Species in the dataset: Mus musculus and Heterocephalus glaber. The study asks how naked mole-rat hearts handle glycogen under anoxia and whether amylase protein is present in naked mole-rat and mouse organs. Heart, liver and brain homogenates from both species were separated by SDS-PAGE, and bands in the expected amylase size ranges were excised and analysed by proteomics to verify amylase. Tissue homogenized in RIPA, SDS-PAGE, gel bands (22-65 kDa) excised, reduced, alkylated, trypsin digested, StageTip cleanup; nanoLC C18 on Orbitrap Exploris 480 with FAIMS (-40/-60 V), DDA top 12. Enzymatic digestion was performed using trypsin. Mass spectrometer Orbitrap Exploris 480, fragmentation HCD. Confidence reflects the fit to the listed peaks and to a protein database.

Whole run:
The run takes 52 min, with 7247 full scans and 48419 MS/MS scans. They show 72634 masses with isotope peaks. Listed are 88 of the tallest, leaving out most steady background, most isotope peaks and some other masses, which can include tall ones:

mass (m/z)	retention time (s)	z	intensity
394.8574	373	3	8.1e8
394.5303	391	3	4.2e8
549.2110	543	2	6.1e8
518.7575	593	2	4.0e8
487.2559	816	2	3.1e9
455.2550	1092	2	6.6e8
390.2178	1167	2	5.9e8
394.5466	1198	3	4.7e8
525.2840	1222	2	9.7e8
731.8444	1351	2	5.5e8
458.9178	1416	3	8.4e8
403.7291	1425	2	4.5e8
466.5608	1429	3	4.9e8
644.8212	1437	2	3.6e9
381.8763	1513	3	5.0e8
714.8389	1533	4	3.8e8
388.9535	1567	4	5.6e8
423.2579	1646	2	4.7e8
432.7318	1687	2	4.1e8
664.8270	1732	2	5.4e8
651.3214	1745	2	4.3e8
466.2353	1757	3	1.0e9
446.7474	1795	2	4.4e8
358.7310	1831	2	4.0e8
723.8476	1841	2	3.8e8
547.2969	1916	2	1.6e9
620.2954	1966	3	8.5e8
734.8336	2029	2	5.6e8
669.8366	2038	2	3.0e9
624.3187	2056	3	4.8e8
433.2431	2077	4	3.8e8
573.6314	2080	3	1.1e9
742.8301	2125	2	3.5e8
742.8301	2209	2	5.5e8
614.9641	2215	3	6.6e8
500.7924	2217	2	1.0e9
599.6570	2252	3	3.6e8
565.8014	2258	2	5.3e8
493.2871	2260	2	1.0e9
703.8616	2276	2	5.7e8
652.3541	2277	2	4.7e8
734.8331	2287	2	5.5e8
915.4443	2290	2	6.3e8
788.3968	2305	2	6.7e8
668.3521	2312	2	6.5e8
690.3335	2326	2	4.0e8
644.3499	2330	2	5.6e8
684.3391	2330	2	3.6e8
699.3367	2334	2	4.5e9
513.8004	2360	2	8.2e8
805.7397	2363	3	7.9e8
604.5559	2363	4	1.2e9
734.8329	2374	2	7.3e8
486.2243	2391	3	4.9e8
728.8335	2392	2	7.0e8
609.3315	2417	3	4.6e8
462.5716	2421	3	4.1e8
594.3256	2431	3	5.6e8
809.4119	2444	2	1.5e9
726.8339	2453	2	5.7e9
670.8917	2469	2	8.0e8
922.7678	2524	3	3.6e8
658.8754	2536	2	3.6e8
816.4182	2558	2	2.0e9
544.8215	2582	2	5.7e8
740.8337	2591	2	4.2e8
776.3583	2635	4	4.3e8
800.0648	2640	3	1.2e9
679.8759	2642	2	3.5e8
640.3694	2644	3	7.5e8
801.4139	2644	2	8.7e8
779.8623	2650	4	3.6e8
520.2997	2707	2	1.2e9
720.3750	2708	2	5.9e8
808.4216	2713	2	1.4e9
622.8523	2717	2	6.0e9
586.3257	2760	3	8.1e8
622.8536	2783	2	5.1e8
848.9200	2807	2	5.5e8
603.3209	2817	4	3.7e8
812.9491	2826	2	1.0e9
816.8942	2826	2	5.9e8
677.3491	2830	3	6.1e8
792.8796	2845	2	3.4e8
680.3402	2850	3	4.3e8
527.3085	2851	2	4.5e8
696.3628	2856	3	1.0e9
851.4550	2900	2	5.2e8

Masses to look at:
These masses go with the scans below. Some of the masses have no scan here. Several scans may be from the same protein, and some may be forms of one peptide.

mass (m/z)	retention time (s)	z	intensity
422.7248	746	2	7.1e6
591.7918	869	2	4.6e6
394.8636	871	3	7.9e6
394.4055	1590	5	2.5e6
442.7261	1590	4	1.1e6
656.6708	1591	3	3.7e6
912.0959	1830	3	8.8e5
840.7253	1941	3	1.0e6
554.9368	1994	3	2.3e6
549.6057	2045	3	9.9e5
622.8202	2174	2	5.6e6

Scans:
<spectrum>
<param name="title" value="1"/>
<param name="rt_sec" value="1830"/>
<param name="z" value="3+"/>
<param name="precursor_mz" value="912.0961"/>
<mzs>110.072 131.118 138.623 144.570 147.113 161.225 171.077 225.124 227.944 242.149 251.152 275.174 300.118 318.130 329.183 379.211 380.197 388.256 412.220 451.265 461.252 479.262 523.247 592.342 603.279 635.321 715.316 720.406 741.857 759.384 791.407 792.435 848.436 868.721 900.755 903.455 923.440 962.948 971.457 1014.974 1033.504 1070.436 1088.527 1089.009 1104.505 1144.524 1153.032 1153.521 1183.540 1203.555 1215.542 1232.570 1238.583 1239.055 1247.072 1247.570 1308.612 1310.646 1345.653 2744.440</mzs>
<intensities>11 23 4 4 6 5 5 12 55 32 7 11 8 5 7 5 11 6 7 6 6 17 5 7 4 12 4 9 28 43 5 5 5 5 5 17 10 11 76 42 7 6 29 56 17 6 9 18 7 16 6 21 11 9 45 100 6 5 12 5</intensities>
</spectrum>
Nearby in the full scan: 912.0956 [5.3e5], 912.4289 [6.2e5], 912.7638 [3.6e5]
Assignment: LQSTEFSPSGSEAGSPGLQN(+0.98)GEGQRGR
Estimated confidence: 90%
Other possibilities: none close
Assigned peaks: 759.384 (y7); 380.197 (y7^2); 635.321 (y12^2); 971.457 (y20^2); 1014.974 (y21^2); 1153.032 (y23^2); 1203.555 (y24^2); 1247.072 (y25^2); 242.149 (b2); 329.183 (b3); 962.948 (y20-17^2); 1144.524 (y23-17^2); 225.124 (b2-17); 412.220 (b4-18); 300.118 (int(STE-18)); 318.130 (int(STE)); 1247.570 (y25^2+i)

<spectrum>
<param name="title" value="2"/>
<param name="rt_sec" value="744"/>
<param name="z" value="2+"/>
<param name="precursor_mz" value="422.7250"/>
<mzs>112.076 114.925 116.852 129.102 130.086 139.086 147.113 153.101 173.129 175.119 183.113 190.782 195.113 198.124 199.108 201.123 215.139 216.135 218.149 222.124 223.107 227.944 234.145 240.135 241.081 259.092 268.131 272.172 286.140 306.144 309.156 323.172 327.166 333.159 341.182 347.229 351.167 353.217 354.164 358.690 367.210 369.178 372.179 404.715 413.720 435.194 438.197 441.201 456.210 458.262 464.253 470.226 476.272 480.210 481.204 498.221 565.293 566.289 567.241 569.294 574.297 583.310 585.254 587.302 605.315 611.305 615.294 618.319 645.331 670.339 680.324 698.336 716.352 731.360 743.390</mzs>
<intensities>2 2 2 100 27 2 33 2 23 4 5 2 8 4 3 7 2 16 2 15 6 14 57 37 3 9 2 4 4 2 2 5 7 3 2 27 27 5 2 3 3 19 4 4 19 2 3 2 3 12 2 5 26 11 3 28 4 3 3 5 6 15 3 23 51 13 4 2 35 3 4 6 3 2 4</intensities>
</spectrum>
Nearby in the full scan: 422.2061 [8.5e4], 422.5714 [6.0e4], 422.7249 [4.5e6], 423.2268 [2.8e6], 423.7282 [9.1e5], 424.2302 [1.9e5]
Assignment: (-17.03)-QKEELSK
Estimated confidence: 99%
Other possibilities: none close
Assigned peaks: 147.113 (y1); 234.145 (y2); 347.229 (y3); 476.272 (y4); 605.315 (y5); 367.210 (y6^2); 240.135 (b2); 369.178 (b3); 498.221 (b4); 611.305 (b5); 698.336 (b6); 129.102 (y1-18); 130.086 (y1-17); 216.135 (y2-18); 458.262 (y4-18); 587.302 (y5-18); 222.124 (b2-18); 223.107 (b2-17); 351.167 (b3-18); 480.210 (b4-18); 680.324 (b6-18); 341.182 (a3); 470.226 (a4); 583.310 (a5); 670.339 (a6); 413.720 (precursor-18^2); 173.129 (int(LS-28)); 183.113 (int(LS-18)); 201.123 (int(LS)); 241.081 (int(EE-18)); 259.092 (int(EE)); 354.164 (int(EEL-18)); 372.179 (int(EEL))

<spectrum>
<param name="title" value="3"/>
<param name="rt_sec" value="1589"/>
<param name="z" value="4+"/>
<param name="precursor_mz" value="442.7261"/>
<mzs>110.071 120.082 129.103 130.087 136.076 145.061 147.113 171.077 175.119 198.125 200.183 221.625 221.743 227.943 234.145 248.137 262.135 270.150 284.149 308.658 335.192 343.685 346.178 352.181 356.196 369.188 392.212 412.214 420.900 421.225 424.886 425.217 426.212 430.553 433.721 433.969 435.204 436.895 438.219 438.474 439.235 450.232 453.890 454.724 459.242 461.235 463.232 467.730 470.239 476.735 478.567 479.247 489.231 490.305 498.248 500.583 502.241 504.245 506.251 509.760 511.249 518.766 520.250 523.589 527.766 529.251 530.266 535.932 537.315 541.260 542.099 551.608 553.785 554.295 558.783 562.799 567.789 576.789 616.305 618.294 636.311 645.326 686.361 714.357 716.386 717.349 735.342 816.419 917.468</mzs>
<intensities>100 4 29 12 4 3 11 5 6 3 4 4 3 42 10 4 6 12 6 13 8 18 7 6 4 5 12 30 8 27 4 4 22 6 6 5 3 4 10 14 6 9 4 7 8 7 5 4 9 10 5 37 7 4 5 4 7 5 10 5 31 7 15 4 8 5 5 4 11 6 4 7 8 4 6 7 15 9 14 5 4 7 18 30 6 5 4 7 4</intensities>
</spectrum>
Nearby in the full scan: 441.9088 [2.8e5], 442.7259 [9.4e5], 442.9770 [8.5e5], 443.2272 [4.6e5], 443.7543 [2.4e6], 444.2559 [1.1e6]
Assignment: PDRTPFHTSLHSGTSK
Estimated confidence: 99%
Other possibilities: none close
Assigned peaks: 147.113 (y1); 234.145 (y2); 335.192 (y3); 392.212 (y4); 479.247 (y5); 616.305 (y6); 308.658 (y6^2); 816.419 (y8); 917.468 (y9); 459.242 (y9^2); 527.766 (y10^2); 352.181 (y10^3); 369.188 (b3); 470.239 (b4); 284.149 (b5^2); 714.357 (b6); 426.212 (b7^2); 476.735 (b8^2); 520.250 (b9^2); 576.789 (b10^2); 645.326 (b11^2); 430.553 (b11^3); 717.349 (b13^2); 478.567 (b13^3); 541.260 (b15^3); 129.103 (y1-18); 130.087 (y1-17); 461.235 (y5-18); 356.196 (y7-18^2); 450.232 (y9-18^2); 518.766 (y10-18^2); 467.730 (b8-18^2); 511.249 (b9-18^2); 567.789 (b10-18^2); 636.311 (b11-18^2); 686.361 (a6); 438.219 (precursor-18^4); 438.474 (precursor-17^4); 145.061 (int(SG)); 346.178 (int(TPF)); 425.217 (int(SLHS)); 110.071 (imm H); 120.082 (imm F)

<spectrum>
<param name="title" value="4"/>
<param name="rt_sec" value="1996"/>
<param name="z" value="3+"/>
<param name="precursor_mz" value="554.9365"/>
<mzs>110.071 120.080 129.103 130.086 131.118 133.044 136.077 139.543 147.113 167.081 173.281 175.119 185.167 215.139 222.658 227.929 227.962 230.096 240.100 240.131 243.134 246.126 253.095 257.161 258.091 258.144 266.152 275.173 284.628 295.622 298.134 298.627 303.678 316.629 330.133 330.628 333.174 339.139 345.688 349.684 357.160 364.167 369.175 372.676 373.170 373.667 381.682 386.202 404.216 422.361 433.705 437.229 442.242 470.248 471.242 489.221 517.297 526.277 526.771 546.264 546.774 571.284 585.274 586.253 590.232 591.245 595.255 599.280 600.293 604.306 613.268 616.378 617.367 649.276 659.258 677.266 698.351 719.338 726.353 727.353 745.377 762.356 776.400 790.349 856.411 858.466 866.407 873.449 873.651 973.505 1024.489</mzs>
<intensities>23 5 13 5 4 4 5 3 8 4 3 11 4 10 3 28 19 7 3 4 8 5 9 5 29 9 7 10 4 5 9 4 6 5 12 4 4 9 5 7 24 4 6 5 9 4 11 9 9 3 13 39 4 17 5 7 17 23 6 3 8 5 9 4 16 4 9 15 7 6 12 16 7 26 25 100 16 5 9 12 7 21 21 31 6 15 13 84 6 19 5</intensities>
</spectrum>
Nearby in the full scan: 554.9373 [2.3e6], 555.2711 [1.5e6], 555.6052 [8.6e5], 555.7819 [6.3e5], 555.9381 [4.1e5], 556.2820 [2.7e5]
Assignment: M(+15.99)DRGNSLPC(+57.02)VLEQK
Estimated confidence: 99%
Other possibilities: none close
Assigned peaks: 147.113 (y1); 275.173 (y2); 404.216 (y3); 517.297 (y4); 616.378 (y5); 776.400 (y6); 873.449 (y7); 437.229 (y7^2); 590.232 (b5); 295.622 (b5^2); 677.266 (b6); 339.139 (b6^2); 790.349 (b7); 129.103 (y1-18); 130.086 (y1-17); 257.161 (y2-18); 258.144 (y2-17); 386.202 (y3-18); 856.411 (y7-17); 613.268 (b6-64); 659.258 (b6-18); 330.133 (b6-18^2); 330.628 (b6-17^2); 726.353 (b7-64); 649.276 (a6); 762.356 (a7); 215.139 (int(LE-28)); 230.096 (int(PC(+57.02)-28)); 243.134 (int(LE)); 258.091 (int(PC(+57.02))); 357.160 (int(PC(+57.02)V)); 133.044 (imm C(cam))

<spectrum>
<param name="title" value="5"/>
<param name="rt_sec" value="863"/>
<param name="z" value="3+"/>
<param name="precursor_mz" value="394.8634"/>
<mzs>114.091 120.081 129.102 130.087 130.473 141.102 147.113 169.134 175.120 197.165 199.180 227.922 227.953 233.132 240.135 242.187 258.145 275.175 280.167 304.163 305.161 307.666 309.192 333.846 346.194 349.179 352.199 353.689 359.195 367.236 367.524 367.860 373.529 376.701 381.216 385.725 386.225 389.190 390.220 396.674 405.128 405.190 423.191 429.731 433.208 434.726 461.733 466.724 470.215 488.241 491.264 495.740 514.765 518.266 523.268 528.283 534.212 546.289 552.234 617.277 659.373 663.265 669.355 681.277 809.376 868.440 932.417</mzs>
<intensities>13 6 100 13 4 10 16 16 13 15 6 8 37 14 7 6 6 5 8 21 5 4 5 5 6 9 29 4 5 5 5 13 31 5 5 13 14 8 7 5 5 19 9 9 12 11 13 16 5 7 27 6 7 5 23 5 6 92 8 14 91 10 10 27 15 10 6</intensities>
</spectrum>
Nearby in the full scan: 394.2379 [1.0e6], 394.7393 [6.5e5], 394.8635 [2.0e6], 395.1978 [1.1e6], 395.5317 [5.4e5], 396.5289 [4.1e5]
Assignment: M(+15.99)ILKEEM(+15.99)EK
Estimated confidence: 99%
Other possibilities: none close
Assigned peaks: 147.113 (y1); 423.191 (y3); 552.234 (y4); 681.277 (y5); 809.376 (y6); 405.190 (y6^2); 461.733 (y7^2); 129.102 (y1-18); 130.087 (y1-17); 258.145 (y2-18); 359.195 (y3-64); 617.277 (y5-64); 663.265 (y5-18); 396.674 (y6-17^2); 429.731 (y7-64^2); 307.666 (b5-17^2); 233.132 (a2); 373.529 (precursor-64^3); 389.190 (precursor-17^3)

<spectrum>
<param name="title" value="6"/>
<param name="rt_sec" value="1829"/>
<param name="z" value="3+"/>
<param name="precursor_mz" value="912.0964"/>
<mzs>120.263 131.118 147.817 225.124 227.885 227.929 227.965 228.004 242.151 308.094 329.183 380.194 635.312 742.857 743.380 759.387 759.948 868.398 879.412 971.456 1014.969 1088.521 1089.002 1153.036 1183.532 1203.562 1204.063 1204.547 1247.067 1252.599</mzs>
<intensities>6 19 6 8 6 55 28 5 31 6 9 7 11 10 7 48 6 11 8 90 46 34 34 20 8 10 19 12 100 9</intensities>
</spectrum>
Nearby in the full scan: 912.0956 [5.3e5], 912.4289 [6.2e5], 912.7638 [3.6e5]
The same precursor as scan 1 and at about the same time. Shared peaks include scan 1's y7, y7^2, y12^2, y20^2, y21^2, y23^2, y24^2 and y25^2.
Assignment: LQSTEFSPSGSEAGSPGLQN(+0.98)GEGQRGR
Estimated confidence: 85%
Other possibilities: none close
Assigned peaks: 759.387 (y7); 380.194 (y7^2); 635.312 (y12^2); 742.857 (y15^2); 879.412 (y18^2); 971.456 (y20^2); 1014.969 (y21^2); 1088.521 (y22^2); 1153.036 (y23^2); 1203.562 (y24^2); 1247.067 (y25^2); 242.151 (b2); 329.183 (b3); 1252.599 (y12-17); 225.124 (b2-17); 1204.063 (y24^2+i)

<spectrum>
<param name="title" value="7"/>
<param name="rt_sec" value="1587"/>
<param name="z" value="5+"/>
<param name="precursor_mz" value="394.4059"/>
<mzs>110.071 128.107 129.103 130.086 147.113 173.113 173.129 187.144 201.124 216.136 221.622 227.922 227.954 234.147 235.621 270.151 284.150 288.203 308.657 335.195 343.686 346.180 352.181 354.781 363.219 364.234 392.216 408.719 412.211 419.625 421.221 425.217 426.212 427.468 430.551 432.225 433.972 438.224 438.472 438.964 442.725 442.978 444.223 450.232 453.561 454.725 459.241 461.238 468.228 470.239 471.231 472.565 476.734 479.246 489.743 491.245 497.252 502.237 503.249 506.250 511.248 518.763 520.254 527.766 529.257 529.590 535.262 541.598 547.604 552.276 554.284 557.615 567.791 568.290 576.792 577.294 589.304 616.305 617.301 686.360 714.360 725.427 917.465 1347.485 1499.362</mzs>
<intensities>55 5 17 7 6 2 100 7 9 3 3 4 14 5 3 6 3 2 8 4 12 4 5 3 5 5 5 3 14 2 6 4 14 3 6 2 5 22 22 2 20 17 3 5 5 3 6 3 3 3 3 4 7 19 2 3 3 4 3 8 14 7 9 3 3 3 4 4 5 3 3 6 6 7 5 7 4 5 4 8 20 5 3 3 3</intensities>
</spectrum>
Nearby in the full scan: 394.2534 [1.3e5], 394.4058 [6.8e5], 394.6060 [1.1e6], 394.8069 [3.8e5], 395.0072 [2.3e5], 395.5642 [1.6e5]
Against scan 3, this peptide measures about 200.12 Da heavier. The two peak together, so the shorter may have broken off the longer in the ion source. The peaks in common include that scan's y4, y5, y6, y6^2, y9, y9^2, y10^2 and y10^3. Shifted by that mass, divided by the ion's charge: scan 3's b8^2 to 576.792 (b10^2 here), b11^3 to 497.252 (b13^3 here).
Assignment: SLPDRTPFHTSLHSGTSK
Estimated confidence: 99%
Other possibilities: none close
Assigned peaks: 147.113 (y1); 234.147 (y2); 335.195 (y3); 392.216 (y4); 479.246 (y5); 616.305 (y6); 308.657 (y6^2); 408.719 (y8^2); 917.465 (y9); 459.241 (y9^2); 527.766 (y10^2); 352.181 (y10^3); 557.615 (y15^3); 201.124 (b2); 576.792 (b10^2); 497.252 (b13^3); 129.103 (y1-18); 130.086 (y1-17); 216.136 (y2-18); 461.238 (y5-18); 450.232 (y9-18^2); 518.763 (y10-18^2); 552.276 (b5-17); 567.791 (b10-18^2); 568.290 (b10-17^2); 173.129 (a2); 346.180 (int(TPF)); 425.217 (int(SLHS)); 470.239 (int(PDRT)); 714.360 (int(PDRTPF)); 110.071 (imm H); 577.294 (b10^2+i)

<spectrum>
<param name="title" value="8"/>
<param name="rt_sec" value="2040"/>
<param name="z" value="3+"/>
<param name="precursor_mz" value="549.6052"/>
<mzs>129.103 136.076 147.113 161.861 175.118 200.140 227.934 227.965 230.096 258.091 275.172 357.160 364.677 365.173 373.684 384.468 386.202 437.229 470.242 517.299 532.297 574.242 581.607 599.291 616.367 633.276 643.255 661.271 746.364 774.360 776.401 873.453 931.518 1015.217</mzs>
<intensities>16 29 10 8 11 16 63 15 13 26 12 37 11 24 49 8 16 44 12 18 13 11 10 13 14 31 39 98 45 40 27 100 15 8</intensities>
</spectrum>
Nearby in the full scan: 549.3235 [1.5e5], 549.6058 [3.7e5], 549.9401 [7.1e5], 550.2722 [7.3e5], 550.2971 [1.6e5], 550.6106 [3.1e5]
Compared with scan 4, this peptide measures about 15.99 Da lighter. The peaks in common include that scan's y1, y2, y4, y5, y6, y7 and y7^2. Shifted by that mass: that scan's b5 to 574.242, b6 to 661.271, b7 to 774.360.
Assignment: MDRGNSLPC(+57.02)VLEQK
Estimated confidence: 99%
Other possibilities: none close
Assigned peaks: 147.113 (y1); 275.172 (y2); 517.299 (y4); 616.367 (y5); 776.401 (y6); 873.453 (y7); 437.229 (y7^2); 574.242 (b5); 661.271 (b6); 774.360 (b7); 129.103 (y1-18); 386.202 (y3-18); 633.276 (a6); 746.364 (a7); 230.096 (int(PC(+57.02)-28)); 258.091 (int(PC(+57.02))); 357.160 (int(PC(+57.02)V)); 470.242 (int(LPC(+57.02)V)); 599.291 (int(PC(+57.02)VLE))

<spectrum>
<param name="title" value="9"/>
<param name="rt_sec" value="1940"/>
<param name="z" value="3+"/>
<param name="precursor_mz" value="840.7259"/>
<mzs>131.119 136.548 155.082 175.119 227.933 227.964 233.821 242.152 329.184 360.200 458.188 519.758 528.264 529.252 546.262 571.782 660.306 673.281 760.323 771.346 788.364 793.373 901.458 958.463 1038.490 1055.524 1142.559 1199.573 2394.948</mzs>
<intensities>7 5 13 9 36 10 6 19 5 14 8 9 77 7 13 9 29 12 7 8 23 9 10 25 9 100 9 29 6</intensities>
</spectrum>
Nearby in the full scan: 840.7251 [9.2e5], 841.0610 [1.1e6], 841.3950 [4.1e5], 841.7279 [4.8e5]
Against scan 1, the neutral mass is about 214.11 Da lighter. Shared peaks include scan 1's b2 and b3. Shifted by that mass, divided by the ion's charge: that scan's y12^2 to 528.264 (y10^2 here).
Assignment: LQSTEFSPSGSEAGSPGLQNGEGQR
Estimated confidence: 99%
Other possibilities: none close
Assigned peaks: 175.119 (y1); 360.200 (y3); 546.262 (y5); 660.306 (y6); 788.364 (y7); 901.458 (y8); 958.463 (y9); 1055.524 (y10); 528.264 (y10^2); 1142.559 (y11); 571.782 (y11^2); 1199.573 (y12); 242.152 (b2); 329.184 (b3); 793.373 (b7); 771.346 (y7-17); 1038.490 (y10-17); 519.758 (y10-17^2); 155.082 (int(PG)); 458.188 (int(PSGSE))

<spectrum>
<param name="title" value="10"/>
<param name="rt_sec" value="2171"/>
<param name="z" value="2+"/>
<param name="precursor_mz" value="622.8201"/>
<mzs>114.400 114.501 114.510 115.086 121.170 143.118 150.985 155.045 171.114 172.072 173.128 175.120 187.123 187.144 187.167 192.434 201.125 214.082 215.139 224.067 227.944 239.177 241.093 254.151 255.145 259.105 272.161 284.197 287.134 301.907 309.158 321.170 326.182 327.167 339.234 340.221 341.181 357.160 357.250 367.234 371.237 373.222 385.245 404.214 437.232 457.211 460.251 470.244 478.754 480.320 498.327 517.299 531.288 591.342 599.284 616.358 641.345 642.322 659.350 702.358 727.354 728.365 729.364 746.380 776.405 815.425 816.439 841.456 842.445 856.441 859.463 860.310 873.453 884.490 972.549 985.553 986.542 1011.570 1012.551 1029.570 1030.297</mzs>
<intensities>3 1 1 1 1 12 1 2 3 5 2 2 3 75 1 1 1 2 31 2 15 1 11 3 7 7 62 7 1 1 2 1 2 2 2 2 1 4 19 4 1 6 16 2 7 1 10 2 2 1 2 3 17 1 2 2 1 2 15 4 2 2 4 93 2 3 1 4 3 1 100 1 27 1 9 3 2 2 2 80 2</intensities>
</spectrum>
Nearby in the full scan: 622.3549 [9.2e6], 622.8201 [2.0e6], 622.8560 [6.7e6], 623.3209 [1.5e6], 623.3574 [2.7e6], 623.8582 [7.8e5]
Relative to scan 8, this peptide measures about 402.17 Da lighter. Shared peaks include scan 8's y4, y5, y6, y7 and y7^2. Moved by the same mass: that scan's b5 to 172.072 (b2 here), b6 to 259.105 (b3 here).
Assignment: GNSLPC(+57.02)VLEQK
Estimated confidence: 90%
Other possibilities: none close
Assigned peaks: 404.214 (y3); 517.299 (y4); 616.358 (y5); 776.405 (y6); 873.453 (y7); 437.232 (y7^2); 986.542 (y8); 172.072 (b2); 259.105 (b3); 155.045 (b2-17); 241.093 (b3-18)
Another precursor seems to contribute: TLGIISQASTPR [z=2] - 175.120 (y1); 215.139 (b2); 272.161 (b3); 373.222 (y3); 385.245 (b4); 460.251 (y4); 498.327 (b5); 531.288 (y5); 659.350 (y6); 746.380 (y7); 859.463 (y8); 972.549 (y9); 1029.570 (y10)

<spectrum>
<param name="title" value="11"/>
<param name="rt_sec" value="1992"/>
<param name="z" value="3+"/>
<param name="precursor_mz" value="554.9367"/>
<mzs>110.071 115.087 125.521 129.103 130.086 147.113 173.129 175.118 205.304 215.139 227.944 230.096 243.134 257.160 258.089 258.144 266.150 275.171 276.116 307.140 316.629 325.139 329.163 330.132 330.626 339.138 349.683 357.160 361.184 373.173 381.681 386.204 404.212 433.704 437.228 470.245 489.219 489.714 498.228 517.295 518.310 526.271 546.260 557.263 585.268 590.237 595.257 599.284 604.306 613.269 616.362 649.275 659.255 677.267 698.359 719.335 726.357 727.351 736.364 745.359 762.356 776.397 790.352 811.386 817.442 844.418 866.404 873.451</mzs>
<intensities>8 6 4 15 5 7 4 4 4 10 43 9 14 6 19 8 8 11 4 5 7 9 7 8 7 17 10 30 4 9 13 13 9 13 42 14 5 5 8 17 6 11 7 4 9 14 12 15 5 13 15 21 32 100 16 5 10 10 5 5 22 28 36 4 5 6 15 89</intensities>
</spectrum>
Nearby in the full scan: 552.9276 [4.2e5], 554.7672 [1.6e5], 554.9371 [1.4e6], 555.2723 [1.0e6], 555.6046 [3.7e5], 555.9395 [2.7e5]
Same precursor as scan 4 and at about the same time. The peaks in common include that scan's b7, y1, y2, y3, y4, y6, y7 and y7^2.
Assignment: M(+15.99)DRGNSLPC(+57.02)VLEQK
Estimated confidence: 99%
Other possibilities: none close
Assigned peaks: 147.113 (y1); 275.171 (y2); 404.212 (y3); 517.295 (y4); 616.362 (y5); 776.397 (y6); 873.451 (y7); 437.228 (y7^2); 590.237 (b5); 677.267 (b6); 339.138 (b6^2); 790.352 (b7); 129.103 (y1-18); 130.086 (y1-17); 257.160 (y2-18); 258.144 (y2-17); 386.204 (y3-18); 613.269 (b6-64); 659.255 (b6-18); 330.132 (b6-18^2); 330.626 (b6-17^2); 726.357 (b7-64); 649.275 (a6); 762.356 (a7); 215.139 (int(LE-28)); 230.096 (int(PC(+57.02)-28)); 243.134 (int(LE)); 258.089 (int(PC(+57.02))); 357.160 (int(PC(+57.02)V)); 470.245 (int(LPC(+57.02)V)); 599.284 (int(PC(+57.02)VLE))

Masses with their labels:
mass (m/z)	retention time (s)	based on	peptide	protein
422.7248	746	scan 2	(-17.03)-QKEELSK	Dmtn
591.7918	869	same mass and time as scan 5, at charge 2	M(+15.99)ILKEEM(+15.99)EK	Dmtn
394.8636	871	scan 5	M(+15.99)ILKEEM(+15.99)EK	Dmtn
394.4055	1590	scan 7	SLPDRTPFHTSLHSGTSK	Dmtn
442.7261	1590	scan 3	PDRTPFHTSLHSGTSK	Dmtn
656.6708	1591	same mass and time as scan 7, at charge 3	SLPDRTPFHTSLHSGTSK	Dmtn
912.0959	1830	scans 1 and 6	LQSTEFSPSGSEAGSPGLQN(+0.98)GEGQRGR	Dmtn
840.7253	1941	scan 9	LQSTEFSPSGSEAGSPGLQNGEGQR	Dmtn
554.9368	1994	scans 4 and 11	M(+15.99)DRGNSLPC(+57.02)VLEQK	Dmtn
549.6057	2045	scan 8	MDRGNSLPC(+57.02)VLEQK	Dmtn
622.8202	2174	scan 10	GNSLPC(+57.02)VLEQK	Dmtn

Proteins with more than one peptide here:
- Scans 1, 2, 3, 4, 5, 6, 7, 8, 9, 10 and 11: 8 peptides of Dematin (Dmtn, Q9WV69, Mus musculus). These scans cover residues 237-243, 251-259, 269-286 and 301-341 of its 405 residues.